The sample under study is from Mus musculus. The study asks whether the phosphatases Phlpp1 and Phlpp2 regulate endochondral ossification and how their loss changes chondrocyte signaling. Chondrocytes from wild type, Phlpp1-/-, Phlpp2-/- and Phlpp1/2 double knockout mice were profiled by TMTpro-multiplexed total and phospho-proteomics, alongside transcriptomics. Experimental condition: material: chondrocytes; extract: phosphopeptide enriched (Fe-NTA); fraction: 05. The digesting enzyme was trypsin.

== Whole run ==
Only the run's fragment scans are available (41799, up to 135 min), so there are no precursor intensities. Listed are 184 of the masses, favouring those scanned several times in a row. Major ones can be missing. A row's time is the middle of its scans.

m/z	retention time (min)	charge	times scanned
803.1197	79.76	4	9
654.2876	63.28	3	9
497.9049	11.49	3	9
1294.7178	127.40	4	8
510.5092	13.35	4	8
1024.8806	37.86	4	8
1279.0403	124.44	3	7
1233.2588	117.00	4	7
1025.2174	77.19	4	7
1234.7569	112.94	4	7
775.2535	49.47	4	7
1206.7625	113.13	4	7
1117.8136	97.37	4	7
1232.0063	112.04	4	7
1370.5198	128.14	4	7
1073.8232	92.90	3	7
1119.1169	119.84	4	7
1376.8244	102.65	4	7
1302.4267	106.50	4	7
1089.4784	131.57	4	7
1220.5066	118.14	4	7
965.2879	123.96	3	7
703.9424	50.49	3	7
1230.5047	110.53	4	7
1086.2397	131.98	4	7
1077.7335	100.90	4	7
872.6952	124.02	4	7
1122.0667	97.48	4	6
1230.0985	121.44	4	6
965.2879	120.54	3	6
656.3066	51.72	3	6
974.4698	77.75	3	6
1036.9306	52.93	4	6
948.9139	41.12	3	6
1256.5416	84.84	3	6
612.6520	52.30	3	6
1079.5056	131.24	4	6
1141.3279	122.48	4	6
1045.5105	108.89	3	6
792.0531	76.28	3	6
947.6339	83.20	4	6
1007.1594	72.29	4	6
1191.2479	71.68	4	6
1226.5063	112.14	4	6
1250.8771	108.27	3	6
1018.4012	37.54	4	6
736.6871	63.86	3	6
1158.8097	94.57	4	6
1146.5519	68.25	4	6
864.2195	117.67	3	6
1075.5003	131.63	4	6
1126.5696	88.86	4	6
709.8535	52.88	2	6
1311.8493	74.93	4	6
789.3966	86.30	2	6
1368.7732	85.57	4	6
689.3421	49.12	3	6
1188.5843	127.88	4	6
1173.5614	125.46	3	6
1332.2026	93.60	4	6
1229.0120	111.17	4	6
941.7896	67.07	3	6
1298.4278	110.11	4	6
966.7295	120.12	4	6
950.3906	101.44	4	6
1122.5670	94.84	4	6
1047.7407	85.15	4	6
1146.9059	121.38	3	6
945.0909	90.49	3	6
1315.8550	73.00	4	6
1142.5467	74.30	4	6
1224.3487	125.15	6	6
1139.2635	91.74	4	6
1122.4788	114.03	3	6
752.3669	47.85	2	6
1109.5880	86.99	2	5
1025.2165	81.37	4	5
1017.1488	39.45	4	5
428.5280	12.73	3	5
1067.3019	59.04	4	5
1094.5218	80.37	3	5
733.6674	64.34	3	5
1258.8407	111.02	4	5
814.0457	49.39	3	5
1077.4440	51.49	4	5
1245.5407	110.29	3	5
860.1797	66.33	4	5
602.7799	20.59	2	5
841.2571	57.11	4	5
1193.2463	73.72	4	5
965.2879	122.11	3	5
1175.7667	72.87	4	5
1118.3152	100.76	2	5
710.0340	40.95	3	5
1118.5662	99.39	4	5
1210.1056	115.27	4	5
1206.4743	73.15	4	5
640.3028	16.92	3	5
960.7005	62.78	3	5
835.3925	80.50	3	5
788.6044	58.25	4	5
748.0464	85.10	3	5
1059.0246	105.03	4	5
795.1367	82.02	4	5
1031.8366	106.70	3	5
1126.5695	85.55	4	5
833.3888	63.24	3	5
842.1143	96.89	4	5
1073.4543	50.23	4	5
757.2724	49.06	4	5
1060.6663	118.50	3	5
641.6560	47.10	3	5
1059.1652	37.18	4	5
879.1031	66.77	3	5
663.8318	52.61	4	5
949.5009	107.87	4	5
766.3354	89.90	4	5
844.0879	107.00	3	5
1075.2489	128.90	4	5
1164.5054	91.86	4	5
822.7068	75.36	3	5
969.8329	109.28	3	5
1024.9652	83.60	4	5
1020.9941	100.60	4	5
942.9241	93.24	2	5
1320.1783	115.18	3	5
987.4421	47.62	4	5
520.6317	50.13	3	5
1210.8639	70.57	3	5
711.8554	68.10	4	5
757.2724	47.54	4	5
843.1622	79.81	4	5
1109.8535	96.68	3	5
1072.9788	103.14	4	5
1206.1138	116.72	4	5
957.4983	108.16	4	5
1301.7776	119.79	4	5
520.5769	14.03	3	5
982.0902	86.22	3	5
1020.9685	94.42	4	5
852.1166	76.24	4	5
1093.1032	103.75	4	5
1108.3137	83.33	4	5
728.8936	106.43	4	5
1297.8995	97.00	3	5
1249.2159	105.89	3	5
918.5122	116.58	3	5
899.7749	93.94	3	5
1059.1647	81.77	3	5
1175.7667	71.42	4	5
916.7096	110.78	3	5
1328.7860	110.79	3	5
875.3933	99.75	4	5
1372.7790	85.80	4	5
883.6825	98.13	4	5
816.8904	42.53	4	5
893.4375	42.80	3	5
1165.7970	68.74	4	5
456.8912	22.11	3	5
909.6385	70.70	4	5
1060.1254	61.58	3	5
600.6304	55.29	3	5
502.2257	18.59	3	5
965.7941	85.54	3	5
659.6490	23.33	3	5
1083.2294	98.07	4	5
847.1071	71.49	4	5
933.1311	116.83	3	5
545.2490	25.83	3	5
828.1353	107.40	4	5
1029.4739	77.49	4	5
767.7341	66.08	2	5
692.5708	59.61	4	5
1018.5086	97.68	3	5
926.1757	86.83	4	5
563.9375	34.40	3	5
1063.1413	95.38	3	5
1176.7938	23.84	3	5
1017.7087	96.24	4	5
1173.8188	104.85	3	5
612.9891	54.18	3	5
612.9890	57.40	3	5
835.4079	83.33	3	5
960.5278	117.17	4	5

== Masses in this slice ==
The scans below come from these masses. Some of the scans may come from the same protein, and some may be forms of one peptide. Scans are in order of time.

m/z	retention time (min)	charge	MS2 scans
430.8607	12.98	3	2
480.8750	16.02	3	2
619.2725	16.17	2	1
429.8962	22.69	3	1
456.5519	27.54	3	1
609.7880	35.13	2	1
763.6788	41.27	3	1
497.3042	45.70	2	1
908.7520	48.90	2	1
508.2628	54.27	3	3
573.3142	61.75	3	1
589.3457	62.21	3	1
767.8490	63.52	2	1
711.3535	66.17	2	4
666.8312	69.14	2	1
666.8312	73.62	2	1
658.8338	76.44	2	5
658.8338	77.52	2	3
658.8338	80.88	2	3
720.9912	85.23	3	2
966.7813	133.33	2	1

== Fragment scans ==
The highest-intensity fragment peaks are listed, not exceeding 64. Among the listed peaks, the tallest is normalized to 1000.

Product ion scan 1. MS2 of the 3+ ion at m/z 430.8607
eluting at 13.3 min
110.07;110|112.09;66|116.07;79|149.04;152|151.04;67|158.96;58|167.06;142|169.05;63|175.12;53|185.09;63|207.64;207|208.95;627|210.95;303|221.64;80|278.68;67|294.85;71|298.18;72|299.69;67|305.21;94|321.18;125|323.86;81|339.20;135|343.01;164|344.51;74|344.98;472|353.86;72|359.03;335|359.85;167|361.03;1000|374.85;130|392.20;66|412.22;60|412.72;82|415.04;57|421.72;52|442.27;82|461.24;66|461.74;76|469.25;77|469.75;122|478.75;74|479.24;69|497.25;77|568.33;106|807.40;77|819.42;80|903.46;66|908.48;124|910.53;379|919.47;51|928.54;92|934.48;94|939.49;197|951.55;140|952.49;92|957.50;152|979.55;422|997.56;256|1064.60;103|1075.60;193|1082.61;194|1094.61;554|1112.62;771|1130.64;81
Proposed sequence: (+304.21)-HRSS(+79.97)RS(+79.97)P
Match confidence: 0.50
Competing matches: (+304.21)-HRS(+79.97)SRS(+79.97)P 0.35
Assignments, assuming the first:
  910.53 b5-H3PO4
  110.07 Imm-H
  305.21 cleaved tag
  442.27 b1
  221.64 b1 2+
  116.07 y1
  299.69 b2 2+
  112.09 Imm-R-NH3
  185.09 y2-H3PO4

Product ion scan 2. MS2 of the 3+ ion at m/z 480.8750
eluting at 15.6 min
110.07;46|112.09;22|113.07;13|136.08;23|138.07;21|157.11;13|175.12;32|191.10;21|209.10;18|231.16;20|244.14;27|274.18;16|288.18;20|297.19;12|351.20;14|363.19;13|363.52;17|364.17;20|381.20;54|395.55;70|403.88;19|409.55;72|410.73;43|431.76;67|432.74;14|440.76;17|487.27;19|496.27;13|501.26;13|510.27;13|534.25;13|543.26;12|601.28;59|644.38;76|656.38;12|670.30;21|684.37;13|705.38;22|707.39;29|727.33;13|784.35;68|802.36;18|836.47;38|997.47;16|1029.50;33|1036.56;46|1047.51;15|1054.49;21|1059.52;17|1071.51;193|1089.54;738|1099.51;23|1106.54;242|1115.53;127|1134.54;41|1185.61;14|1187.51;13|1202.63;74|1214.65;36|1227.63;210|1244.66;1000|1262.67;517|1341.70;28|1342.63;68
Proposed sequence: (+304.21)-RGGS(+79.97)GYHS(+79.97)R
Match confidence: 0.90
Assignments:
  1071.51 a7
  644.38 b4-H3PO4
  601.28 y5-H3PO4
  381.20 y3-H3PO4
  110.07 Imm-H
  175.12 y1
  244.14 y2-H3PO4
  136.08 Imm-Y
  1099.51 b7
  112.09 Imm-R-NH3
  191.10 y3-H3PO4 2+
  288.18 b3 2+
  231.16 b1 2+
  351.20 b5-H3PO4 2+
  432.74 b6-H3PO4 2+
  501.26 b7-H3PO4 2+
  157.11 y1-H2O

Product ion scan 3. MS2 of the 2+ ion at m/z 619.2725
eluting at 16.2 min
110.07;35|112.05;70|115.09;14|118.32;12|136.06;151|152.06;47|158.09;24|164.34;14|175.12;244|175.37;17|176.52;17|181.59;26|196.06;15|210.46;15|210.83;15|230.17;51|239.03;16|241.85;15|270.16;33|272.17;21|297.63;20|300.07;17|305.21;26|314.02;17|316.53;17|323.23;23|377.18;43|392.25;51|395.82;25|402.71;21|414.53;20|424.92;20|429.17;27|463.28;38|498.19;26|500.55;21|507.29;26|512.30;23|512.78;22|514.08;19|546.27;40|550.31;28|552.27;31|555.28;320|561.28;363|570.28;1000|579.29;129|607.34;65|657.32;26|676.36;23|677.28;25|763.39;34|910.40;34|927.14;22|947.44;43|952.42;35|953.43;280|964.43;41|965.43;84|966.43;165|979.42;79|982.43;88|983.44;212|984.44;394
Proposed sequence: (+304.21)-SASGS(+79.97)SSDR
Match confidence: 0.55
Competing matches: (+304.21)-SASGSS(+79.97)SDR 0.40
Assignments, assuming the first:
  570.28 p-H3PO4 2+
  175.12 y1
  607.34 b4
  392.25 b1
  377.18 y3
  463.28 b2
  763.39 b6-H3PO4
  550.31 b3
  305.21 cleaved tag
  677.28 y7-H3PO4
  158.09 y1-NH3
  676.36 b5-H3PO4

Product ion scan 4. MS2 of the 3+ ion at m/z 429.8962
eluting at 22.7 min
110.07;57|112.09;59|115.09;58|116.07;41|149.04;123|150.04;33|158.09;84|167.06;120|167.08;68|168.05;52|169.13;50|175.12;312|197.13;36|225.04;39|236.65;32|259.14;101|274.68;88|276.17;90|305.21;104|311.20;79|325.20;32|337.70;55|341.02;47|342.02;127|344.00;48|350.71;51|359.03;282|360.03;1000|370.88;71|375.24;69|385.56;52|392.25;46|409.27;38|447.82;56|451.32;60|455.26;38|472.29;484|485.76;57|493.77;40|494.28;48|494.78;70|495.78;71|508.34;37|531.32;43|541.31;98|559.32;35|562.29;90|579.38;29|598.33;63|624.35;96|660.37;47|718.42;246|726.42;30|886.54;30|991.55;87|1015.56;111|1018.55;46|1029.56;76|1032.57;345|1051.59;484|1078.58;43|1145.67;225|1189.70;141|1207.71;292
Proposed sequence: (+304.21)-SRTS(+79.97)PVTR
Match confidence: 0.95
Assignments:
  472.29 y4
  175.12 y1
  718.42 b4-H3PO4
  305.21 cleaved tag
  259.14 y2-NH3
  541.31 y5-H3PO4
  276.17 y2
  274.68 b2 2+
  158.09 y1-NH3
  375.24 y3
  112.09 Imm-R-NH3
  392.25 b1
  531.32 b2-NH3
  455.26 y4-NH3
  236.65 y4 2+
  325.20 b3 2+

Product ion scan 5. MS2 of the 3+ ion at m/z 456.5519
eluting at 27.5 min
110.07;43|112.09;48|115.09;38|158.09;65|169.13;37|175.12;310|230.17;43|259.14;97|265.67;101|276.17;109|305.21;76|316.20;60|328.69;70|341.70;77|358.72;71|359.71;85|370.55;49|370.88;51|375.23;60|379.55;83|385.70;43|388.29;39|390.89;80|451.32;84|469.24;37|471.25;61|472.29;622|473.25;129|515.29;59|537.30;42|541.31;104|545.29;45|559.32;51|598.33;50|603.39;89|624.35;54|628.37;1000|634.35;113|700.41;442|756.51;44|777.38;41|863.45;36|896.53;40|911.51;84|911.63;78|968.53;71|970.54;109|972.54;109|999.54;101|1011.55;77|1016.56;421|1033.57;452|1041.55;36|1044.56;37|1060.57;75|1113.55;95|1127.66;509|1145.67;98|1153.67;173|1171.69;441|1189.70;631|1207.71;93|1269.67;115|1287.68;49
Relative to scan 4, this peptide measures about 79.97 Da heavier. The peaks in common include that scan's y1, y2, y3 and y4.
Proposed sequence: (+304.21)-S(+79.97)RTS(+79.97)PVTR
Match confidence: 0.90
Competing matches: (+304.21)-S(+79.97)RT(+79.97)SPVTR 0.05
Assignments, assuming the first:
  472.29 y4
  175.12 y1
  276.17 y2
  541.31 y5-H3PO4
  265.67 b2-H3PO4 2+
  259.14 y2-NH3
  305.21 cleaved tag
  158.09 y1-NH3
  316.20 b3-H3PO4 2+
  375.23 y3
  112.09 Imm-R-NH3

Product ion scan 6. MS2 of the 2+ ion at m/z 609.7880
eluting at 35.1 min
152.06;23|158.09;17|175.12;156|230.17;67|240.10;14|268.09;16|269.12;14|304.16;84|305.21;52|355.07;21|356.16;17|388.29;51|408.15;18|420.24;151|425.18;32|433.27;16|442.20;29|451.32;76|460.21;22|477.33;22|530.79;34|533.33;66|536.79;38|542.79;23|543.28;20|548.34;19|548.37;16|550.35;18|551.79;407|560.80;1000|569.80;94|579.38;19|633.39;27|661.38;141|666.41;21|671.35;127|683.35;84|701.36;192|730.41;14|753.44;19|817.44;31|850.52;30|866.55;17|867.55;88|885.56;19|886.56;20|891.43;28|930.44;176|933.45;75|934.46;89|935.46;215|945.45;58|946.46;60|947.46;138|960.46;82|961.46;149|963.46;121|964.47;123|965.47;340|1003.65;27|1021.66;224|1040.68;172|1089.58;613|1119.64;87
Proposed sequence: (+304.21)-DLQS(+79.97)SER
Match confidence: 0.55
Competing matches: (+304.21)-DLQSS(+79.97)ER 0.45
Assignments, assuming the first:
  560.80 p-H3PO4 2+
  701.36 y6-H3PO4
  175.12 y1
  420.24 b1
  661.38 b3
  304.16 y2
  533.33 b2
  305.21 cleaved tag
  817.44 b5-H3PO4
  633.39 a3
  460.21 y4-H3PO4
  158.09 y1-NH3
  730.41 b4-H3PO4

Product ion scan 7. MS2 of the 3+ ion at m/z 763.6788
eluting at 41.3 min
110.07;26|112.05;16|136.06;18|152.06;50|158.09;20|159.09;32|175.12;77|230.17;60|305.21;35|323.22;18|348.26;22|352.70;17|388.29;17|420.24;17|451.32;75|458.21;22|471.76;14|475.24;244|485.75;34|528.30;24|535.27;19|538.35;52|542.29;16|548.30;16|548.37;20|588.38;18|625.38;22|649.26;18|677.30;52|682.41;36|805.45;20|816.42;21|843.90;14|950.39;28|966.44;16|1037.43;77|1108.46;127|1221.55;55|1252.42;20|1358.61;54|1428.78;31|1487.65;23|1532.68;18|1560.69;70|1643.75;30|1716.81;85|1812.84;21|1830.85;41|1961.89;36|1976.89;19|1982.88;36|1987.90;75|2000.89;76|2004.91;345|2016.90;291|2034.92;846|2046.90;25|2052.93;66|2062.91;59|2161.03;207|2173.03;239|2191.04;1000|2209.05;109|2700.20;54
Proposed sequence: (+304.21)-S(+79.97)SSREHLASGSESDNWR
Match confidence: 0.60
Competing matches: (+304.21)-SS(+79.97)SREHLASGSESDNWR 0.20; (+304.21)-SSS(+79.97)REHLASGSESDNWR 0.20
Assignments, assuming the first:
  475.24 y3
  1108.46 y10
  1716.81 b14-H3PO4
  1037.43 y9
  175.12 y1
  1221.55 y11
  1358.61 y12
  677.30 y5
  1830.85 b15-H3PO4
  305.21 cleaved tag
  485.75 b6-H3PO4 2+
  159.09 Imm-W
  1643.75 y14
  950.39 y8
  110.07 Imm-H
  1487.65 y13
  458.21 y3-NH3
  158.09 y1-NH3
  352.70 b4-H3PO4 2+
  548.30 b3-H3PO4
  542.29 b7-H3PO4 2+

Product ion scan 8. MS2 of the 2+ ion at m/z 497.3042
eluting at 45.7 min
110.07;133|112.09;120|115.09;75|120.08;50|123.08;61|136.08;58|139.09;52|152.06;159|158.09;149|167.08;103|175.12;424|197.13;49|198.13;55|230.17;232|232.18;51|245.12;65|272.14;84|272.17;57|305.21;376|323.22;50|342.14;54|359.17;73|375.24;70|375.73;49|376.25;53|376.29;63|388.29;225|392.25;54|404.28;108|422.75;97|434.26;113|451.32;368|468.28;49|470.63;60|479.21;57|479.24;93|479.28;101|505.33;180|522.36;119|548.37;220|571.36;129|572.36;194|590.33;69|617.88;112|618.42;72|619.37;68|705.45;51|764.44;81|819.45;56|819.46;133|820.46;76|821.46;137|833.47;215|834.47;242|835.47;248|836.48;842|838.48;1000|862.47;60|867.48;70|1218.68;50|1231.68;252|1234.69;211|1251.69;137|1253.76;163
Proposed sequence: unassigned

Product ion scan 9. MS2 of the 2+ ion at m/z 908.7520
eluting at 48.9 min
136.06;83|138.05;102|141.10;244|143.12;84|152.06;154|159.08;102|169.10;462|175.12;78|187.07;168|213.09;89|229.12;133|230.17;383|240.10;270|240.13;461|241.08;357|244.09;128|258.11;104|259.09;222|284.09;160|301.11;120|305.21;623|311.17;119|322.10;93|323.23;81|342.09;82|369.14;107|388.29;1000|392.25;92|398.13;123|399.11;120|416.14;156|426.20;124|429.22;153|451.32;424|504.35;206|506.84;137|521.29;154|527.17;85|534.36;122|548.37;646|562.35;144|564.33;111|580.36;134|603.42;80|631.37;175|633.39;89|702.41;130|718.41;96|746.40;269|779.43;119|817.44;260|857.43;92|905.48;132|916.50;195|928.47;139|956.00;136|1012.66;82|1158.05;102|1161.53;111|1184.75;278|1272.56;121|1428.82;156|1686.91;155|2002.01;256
Proposed sequence: unassigned

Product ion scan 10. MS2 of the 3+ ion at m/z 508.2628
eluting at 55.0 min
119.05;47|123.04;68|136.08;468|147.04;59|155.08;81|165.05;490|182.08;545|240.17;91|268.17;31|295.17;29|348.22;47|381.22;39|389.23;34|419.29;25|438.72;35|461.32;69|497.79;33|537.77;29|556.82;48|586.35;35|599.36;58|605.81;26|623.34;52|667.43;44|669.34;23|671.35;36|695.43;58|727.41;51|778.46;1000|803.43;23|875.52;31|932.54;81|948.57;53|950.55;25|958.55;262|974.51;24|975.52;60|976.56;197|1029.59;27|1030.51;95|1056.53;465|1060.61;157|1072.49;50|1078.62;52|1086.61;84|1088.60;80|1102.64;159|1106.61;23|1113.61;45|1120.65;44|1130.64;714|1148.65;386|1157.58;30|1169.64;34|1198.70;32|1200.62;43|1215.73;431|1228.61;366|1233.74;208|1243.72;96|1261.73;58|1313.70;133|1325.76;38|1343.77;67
Proposed sequence: (+304.21)-RPHT(+79.97)PTPGIY
Match confidence: 0.98
Assignments:
  778.46 b4-H3PO4
  1130.64 b8-H3PO4
  182.08 y1
  136.08 Imm-Y
  1056.53 b6-H2O
  1228.61 b8
  976.56 b6-H3PO4
  1243.72 b9-H3PO4
  155.08 internal PG
  461.32 b1
  695.43 b3
  348.22 b3 2+
  667.43 a3
  1200.62 a8
  671.35 b9 2+
  438.72 b4 2+
  875.52 b5-H3PO4
  268.17 internal PGI
  537.77 b6 2+
  295.17 y2
  605.81 b8-H2O 2+

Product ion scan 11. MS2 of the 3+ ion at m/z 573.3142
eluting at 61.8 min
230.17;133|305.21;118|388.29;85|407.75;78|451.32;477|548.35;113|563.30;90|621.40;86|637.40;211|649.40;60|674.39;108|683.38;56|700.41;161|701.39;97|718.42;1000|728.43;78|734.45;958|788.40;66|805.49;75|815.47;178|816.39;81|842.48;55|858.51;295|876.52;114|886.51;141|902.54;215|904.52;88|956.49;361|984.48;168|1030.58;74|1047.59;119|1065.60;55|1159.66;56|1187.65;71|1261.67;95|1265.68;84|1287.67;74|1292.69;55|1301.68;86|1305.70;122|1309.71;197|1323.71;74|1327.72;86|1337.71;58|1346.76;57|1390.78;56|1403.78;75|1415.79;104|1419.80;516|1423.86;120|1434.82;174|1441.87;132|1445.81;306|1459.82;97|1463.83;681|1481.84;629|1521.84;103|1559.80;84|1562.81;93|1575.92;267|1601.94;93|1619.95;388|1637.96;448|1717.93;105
Proposed sequence: (+304.21)-SRTS(+79.97)PAPWK(+304.21)
Match confidence: 0.98
Assignments:
  718.42 b4-H3PO4
  734.45 y3
  451.32 y1
  956.49 a6
  902.54 y5
  637.40 y2
  815.47 b5-H3PO4
  984.48 b6
  886.51 b6-H3PO4
  305.21 cleaved tag
  548.35 b2
  1717.93 p
  621.40 a3
  816.39 b4
  805.49 y4
  788.40 a4
  649.40 b3

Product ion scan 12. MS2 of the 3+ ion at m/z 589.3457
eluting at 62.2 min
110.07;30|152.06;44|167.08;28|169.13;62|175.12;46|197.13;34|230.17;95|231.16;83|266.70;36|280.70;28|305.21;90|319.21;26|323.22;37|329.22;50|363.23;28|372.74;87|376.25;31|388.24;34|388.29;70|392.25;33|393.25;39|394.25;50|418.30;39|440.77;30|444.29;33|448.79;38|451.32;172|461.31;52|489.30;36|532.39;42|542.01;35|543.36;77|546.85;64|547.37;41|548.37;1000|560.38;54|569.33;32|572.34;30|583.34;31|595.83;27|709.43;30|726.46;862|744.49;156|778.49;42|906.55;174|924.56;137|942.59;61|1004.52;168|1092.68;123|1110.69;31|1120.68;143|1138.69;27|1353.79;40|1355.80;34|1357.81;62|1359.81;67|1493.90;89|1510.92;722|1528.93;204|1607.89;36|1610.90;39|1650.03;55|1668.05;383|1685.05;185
Proposed sequence: (+304.21)-RVPS(+79.97)PTPVPK(+304.21)
Match confidence: 0.90
Competing matches: (+304.21)-RVPSPT(+79.97)PVPK(+304.21) 0.05
Assignments, assuming the first:
  548.37 y2
  726.46 b4-H3PO4
  451.32 y1
  1004.52 b6-H2O
  744.49 y4
  1120.68 b8-H3PO4
  924.56 b6-H3PO4
  305.21 cleaved tag
  231.16 b1 2+
  543.36 b2-NH3
  169.13 internal VP-CO
  942.59 y6
  560.38 b2
  461.31 b1
  329.22 b3 2+
  532.39 a2
  197.13 internal VP
  583.34 p-H2O 3+
  280.70 b2 2+

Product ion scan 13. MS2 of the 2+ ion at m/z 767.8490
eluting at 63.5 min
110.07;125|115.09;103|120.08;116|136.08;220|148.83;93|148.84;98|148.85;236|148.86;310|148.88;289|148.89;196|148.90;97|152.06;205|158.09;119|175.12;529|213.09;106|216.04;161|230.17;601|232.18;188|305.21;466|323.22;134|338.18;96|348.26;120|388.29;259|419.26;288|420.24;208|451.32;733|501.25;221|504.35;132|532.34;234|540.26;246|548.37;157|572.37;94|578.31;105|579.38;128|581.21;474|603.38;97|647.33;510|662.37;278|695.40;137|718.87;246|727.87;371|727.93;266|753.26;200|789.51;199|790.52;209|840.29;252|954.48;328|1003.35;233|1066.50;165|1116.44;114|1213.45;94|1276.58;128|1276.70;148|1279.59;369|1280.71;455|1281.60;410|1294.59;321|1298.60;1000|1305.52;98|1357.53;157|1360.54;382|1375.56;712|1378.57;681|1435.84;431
Proposed sequence: (+304.21)-NLYSGDY(+79.97)YR
Match confidence: 0.85
Competing matches: (+304.21)-NLYSGDYY(+79.97)R 0.10
Assignments, assuming the first:
  175.12 y1
  581.21 y3
  305.21 cleaved tag
  954.48 b6
  419.26 b1
  840.29 y6
  532.34 b2
  1003.35 y7
  136.08 Imm-Y
  753.26 y5
  216.04 Imm-Y(ph)
  695.40 b3
  504.35 a2
  158.09 y1-NH3
  1116.44 y8
  338.18 y2

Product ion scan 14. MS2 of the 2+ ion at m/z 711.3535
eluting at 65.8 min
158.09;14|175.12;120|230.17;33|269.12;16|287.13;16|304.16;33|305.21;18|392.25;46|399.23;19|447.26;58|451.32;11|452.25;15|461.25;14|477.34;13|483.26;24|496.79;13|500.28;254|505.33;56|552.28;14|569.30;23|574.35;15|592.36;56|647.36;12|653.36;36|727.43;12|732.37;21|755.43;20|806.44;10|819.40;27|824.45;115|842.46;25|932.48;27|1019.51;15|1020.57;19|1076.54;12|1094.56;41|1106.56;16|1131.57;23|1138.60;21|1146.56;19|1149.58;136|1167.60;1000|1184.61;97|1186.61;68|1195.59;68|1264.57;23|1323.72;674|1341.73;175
Proposed sequence: (+304.21)-SLSYS(+79.97)PVER
Match confidence: 0.99
Assignments:
  500.28 y4
  175.12 y1
  824.45 b5-H3PO4
  505.33 b2
  592.36 b3
  392.25 b1
  304.16 y2
  932.48 y8-H3PO4
  819.40 y7-H3PO4
  483.26 y4-NH3
  569.30 y5-H3PO4
  732.37 y6-H3PO4
  755.43 b4
  1020.57 b7-H3PO4
  305.21 cleaved tag
  287.13 y2-NH3
  574.35 b3-H2O
  158.09 y1-NH3
  477.34 a2
  727.43 a4

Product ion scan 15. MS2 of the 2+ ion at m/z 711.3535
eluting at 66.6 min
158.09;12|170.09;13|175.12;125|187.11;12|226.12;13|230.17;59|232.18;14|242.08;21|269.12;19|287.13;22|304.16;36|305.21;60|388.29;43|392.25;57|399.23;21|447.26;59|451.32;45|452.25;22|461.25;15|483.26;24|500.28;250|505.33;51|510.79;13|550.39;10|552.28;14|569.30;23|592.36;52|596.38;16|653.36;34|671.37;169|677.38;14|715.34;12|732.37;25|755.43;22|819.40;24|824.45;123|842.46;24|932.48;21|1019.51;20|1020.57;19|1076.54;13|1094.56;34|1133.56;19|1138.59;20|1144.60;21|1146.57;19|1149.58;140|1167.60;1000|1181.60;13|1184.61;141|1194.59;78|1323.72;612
Same precursor as scan 14. Shared peaks include scan 14's b1, b2, b3, b4, y1, y2 and y4.
Proposed sequence: (+304.21)-SLSYS(+79.97)PVER
Match confidence: 0.99
Assignments:
  500.28 y4
  175.12 y1
  824.45 b5-H3PO4
  305.21 cleaved tag
  392.25 b1
  592.36 b3
  505.33 b2
  304.16 y2
  732.37 y6-H3PO4
  819.40 y7-H3PO4
  483.26 y4-NH3
  569.30 y5-H3PO4
  755.43 b4
  287.13 y2-NH3
  932.48 y8-H3PO4
  1020.57 b7-H3PO4
  158.09 y1-NH3

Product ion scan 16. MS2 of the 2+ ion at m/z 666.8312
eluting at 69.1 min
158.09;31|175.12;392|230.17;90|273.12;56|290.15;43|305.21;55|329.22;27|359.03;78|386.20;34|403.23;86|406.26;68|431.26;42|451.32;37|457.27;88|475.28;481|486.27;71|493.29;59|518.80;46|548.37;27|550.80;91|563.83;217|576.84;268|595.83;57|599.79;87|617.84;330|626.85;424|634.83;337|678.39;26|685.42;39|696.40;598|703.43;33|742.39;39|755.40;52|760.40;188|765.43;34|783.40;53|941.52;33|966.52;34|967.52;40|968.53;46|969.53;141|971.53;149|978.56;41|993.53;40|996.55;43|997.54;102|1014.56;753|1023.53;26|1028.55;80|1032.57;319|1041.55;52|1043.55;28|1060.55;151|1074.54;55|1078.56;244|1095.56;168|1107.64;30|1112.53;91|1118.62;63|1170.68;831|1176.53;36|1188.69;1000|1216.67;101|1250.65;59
Proposed sequence: (+304.21)-TS(+79.97)PLM(+15.99)LDR
Match confidence: 0.99
Assignments:
  696.40 y6-CH4SO
  475.28 b2-H3PO4
  175.12 y1
  634.83 p-CH4SO 2+
  617.84 p-H3PO4 2+
  760.40 y6
  403.23 y3
  486.27 y4-CH4SO
  406.26 b1
  273.12 y2-NH3
  305.21 cleaved tag
  783.40 b4
  755.40 a4
  290.15 y2
  742.39 y6-H2O
  685.42 b4-H3PO4
  386.20 y3-NH3
  158.09 y1-NH3

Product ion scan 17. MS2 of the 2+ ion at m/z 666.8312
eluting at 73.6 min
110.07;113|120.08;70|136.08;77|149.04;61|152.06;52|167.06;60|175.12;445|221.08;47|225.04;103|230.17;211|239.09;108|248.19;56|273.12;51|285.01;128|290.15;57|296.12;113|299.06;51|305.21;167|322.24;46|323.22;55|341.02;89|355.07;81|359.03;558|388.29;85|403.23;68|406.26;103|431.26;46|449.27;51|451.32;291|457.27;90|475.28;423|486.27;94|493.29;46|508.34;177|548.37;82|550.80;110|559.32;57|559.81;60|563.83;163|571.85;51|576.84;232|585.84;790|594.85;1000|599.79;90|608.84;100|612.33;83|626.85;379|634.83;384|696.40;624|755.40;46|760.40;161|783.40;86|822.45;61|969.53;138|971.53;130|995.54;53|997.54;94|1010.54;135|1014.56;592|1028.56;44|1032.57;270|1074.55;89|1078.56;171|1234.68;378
Same precursor as scan 16, but 4 min later. Shared peaks include that scan's b1, b4, y1, y2, y3 and y6.
Proposed sequence: (+304.21)-TS(+79.97)PLM(+15.99)LDR
Match confidence: 0.90
Assignments:
  696.40 y6-CH4SO
  175.12 y1
  475.28 b2-H3PO4
  634.83 p-CH4SO 2+
  305.21 cleaved tag
  760.40 y6
  406.26 b1
  486.27 y4-CH4SO
  783.40 b4
  403.23 y3
  290.15 y2
  273.12 y2-NH3
  755.40 a4

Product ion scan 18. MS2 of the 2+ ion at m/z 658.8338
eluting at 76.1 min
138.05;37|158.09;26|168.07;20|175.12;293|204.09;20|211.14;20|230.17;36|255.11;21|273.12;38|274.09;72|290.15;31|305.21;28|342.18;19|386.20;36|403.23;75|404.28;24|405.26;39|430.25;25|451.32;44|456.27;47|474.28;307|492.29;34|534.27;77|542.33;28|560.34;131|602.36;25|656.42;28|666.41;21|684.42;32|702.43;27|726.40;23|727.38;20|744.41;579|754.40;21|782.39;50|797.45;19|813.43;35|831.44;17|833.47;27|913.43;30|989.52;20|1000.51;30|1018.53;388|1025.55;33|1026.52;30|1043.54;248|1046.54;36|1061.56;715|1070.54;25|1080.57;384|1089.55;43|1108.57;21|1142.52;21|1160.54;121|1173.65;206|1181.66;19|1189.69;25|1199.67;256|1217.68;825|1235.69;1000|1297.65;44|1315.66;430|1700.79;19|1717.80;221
Relative to scan 16, this peptide measures about 15.99 Da lighter. The peaks in common include that scan's y1, y2 and y3. Shifted by that mass: that scan's y6 to 744.41.
Proposed sequence: (+304.21)-T(+79.97)SPLMLDR
Match confidence: 0.60
Competing matches: (+304.21)-TS(+79.97)PLMLDR 0.35
Assignments, assuming the first:
  744.41 y6
  175.12 y1
  534.27 y4
  403.23 y3
  273.12 y2-NH3
  386.20 y3-NH3
  813.43 y7-H2O
  290.15 y2
  305.21 cleaved tag
  158.09 y1-NH3
  726.40 y6-H2O
  727.38 y6-NH3
  831.44 y7

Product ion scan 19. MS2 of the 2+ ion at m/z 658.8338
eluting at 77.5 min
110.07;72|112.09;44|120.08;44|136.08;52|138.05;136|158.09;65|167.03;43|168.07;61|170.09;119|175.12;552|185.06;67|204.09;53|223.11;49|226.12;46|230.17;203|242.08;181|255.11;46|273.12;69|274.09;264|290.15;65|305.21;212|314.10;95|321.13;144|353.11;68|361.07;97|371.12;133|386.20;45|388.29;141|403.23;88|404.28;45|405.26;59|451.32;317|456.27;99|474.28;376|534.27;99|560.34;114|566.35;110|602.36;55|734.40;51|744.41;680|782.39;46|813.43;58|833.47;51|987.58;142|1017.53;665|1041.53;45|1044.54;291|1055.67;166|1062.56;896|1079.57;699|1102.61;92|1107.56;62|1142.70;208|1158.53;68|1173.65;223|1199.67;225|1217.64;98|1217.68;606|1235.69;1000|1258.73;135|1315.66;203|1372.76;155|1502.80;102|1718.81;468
Against scan 16, this peptide measures about 15.99 Da lighter. The peaks in common include scan 16's y1, y2 and y3. Moved by the same mass: that scan's y6 to 744.41.
Proposed sequence: (+304.21)-TS(+79.97)PLMLDR
Match confidence: 0.85
Assignments:
  744.41 y6
  175.12 y1
  305.21 cleaved tag
  534.27 y4
  403.23 y3
  273.12 y2-NH3
  158.09 y1-NH3
  290.15 y2
  813.43 y7-H3PO4
  386.20 y3-NH3
  112.09 Imm-R-NH3

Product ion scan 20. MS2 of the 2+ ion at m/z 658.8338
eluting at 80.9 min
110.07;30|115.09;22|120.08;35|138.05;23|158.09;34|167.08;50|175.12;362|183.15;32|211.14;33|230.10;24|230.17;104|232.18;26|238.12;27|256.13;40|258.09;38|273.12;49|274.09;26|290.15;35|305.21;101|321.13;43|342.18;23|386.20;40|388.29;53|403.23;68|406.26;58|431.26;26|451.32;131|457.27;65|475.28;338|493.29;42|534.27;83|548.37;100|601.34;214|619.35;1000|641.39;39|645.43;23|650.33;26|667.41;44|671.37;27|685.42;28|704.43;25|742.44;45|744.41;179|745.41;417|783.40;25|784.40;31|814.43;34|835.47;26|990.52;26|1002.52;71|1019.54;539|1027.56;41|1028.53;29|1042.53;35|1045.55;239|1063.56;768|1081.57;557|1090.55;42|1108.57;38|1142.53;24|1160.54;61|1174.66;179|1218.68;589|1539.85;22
The same precursor as scan 19, but 3 min later. The peaks in common include that scan's y1, y2, y3, y4 and y6.
Proposed sequence: (+304.21)-TS(+79.97)PLMLDR
Match confidence: 0.99
Assignments:
  175.12 y1
  475.28 b2-H3PO4
  744.41 y6
  305.21 cleaved tag
  534.27 y4
  403.23 y3
  406.26 b1
  273.12 y2-NH3
  386.20 y3-NH3
  290.15 y2
  158.09 y1-NH3
  685.42 b4-H3PO4
  783.40 b4

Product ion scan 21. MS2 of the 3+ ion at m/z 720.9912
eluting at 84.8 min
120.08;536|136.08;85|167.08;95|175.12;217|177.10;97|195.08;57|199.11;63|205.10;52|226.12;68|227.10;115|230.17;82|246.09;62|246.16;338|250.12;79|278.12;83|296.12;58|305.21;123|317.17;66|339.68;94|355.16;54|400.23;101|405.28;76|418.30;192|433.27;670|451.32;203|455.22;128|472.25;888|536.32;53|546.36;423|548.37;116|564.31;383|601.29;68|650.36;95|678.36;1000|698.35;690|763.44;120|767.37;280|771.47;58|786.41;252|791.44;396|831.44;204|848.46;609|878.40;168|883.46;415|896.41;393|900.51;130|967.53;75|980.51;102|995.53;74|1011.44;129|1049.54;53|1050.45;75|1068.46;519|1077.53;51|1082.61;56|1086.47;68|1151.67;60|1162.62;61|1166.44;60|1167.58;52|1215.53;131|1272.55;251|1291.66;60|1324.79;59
Proposed sequence: (+304.21)-QMNLGFGDES(+79.97)PEPEAR
Match confidence: 0.99
Assignments:
  678.36 b3
  472.25 y4
  698.35 y6
  433.27 b1
  848.46 b5
  120.08 Imm-F
  1068.46 y10-H3PO4
  791.44 b4
  896.41 y8-H3PO4
  564.31 b2
  246.16 y2
  767.37 y7-H3PO4
  1272.55 y12-H3PO4
  175.12 y1
  831.44 b5-NH3
  1215.53 y11-H3PO4
  1011.44 y9-H3PO4
  455.22 y4-NH3
  305.21 cleaved tag
  763.44 a4
  227.10 internal PE
  177.10 internal GF-CO
  650.36 a3
  405.28 a1
  967.53 a6
  995.53 b6
  601.29 y5
  199.11 internal PE-CO
  246.09 internal MN
  1166.44 y10
  536.32 a2
  205.10 internal GF
  1167.58 b8

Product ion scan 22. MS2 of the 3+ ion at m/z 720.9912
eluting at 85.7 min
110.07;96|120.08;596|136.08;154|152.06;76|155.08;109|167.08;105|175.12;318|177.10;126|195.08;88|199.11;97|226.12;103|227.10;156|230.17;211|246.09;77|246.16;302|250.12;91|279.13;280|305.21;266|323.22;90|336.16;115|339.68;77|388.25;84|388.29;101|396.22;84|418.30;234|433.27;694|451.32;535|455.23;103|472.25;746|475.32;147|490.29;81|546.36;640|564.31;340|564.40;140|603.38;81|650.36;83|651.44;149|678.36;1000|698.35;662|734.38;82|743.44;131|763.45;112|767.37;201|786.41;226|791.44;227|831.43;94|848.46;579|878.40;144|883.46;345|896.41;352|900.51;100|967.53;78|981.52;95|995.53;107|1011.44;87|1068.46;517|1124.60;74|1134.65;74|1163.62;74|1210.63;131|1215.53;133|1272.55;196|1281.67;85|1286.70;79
Same precursor as scan 21. The peaks in common include scan 21's b3, b4, b5, b6, y1, y2, y4 and y6.
Proposed sequence: (+304.21)-QMNLGFGDES(+79.97)PEPEAR
Match confidence: 0.99
Assignments:
  678.36 b3
  472.25 y4
  433.27 b1
  698.35 y6
  120.08 Imm-F
  848.46 b5
  1068.46 y10-H3PO4
  896.41 y8-H3PO4
  564.31 b2
  175.12 y1
  246.16 y2
  305.21 cleaved tag
  791.44 b4
  767.37 y7-H3PO4
  1272.55 y12-H3PO4
  227.10 internal PE
  1215.53 y11-H3PO4
  763.45 a4
  995.53 b6
  455.23 y4-NH3
  199.11 internal PE-CO
  831.43 b5-NH3
  1011.44 y9-H3PO4
  650.36 a3
  967.53 a6
  246.09 internal MN

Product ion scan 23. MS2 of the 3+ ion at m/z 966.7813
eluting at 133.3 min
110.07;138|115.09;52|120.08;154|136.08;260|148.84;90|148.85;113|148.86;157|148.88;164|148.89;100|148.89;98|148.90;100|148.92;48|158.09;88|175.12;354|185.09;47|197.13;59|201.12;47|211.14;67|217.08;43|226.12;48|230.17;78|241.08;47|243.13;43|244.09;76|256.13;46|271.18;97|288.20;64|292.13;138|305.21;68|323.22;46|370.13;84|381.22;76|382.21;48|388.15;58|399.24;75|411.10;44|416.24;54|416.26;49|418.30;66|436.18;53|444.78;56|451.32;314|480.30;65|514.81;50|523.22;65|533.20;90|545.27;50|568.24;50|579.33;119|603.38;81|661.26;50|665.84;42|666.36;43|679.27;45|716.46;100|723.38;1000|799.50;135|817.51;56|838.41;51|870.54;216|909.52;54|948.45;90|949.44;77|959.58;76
Proposed sequence: unknown

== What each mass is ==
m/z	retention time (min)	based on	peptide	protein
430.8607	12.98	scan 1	(+304.21)-HRSS(+79.97)RS(+79.97)P (site uncertain)	Srrm2
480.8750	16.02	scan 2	(+304.21)-RGGS(+79.97)GYHS(+79.97)R	Srrm2
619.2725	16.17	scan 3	(+304.21)-SASGS(+79.97)SSDR (site uncertain)	Srrm2
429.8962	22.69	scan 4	(+304.21)-SRTS(+79.97)PVTR	Srrm2
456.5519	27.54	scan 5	(+304.21)-S(+79.97)RTS(+79.97)PVTR (site uncertain)	Srrm2
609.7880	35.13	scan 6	(+304.21)-DLQS(+79.97)SER (site uncertain)	Srrm2
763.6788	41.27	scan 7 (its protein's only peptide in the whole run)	(+304.21)-S(+79.97)SSREHLASGSESDNWR (site uncertain)	Bicc1 (rests on one peptide)
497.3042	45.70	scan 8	not assigned	-
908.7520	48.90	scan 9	not assigned	-
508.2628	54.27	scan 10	(+304.21)-RPHT(+79.97)PTPGIY	Tra2b
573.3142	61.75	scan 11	(+304.21)-SRTS(+79.97)PAPWK(+304.21)	Srrm2
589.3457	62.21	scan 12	(+304.21)-RVPS(+79.97)PTPVPK(+304.21) (site uncertain)	Srrm2
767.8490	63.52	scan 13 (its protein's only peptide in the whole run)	(+304.21)-NLYSGDY(+79.97)YR (site uncertain)	Ddr2 (rests on one peptide)
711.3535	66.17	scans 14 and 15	(+304.21)-SLSYS(+79.97)PVER	Srrm2
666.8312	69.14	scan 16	(+304.21)-TS(+79.97)PLM(+15.99)LDR	Srrm2
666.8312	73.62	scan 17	(+304.21)-TS(+79.97)PLM(+15.99)LDR	Srrm2
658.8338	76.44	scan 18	(+304.21)-T(+79.97)SPLMLDR (site uncertain)	Srrm2
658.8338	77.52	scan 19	(+304.21)-TS(+79.97)PLMLDR	Srrm2
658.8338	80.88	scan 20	(+304.21)-TS(+79.97)PLMLDR	Srrm2
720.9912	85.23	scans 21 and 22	(+304.21)-QMNLGFGDES(+79.97)PEPEAR	Arhgap23
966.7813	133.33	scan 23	not assigned	-

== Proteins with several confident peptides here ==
- Scans 1, 2, 3, 4, 5, 6, 11, 12, 14, 15, 16, 17, 18, 19 and 20: 9 peptides of Serine/arginine repetitive matrix protein 2 (Srrm2, Q8BTI8). These scans cover residues 1771-1779, 1810-1818, 1924-1931, 2031-2039, 2350-2357, 2532-2541, 2644-2652, 2663-2669 and 2697-2703 of its 2703 residues.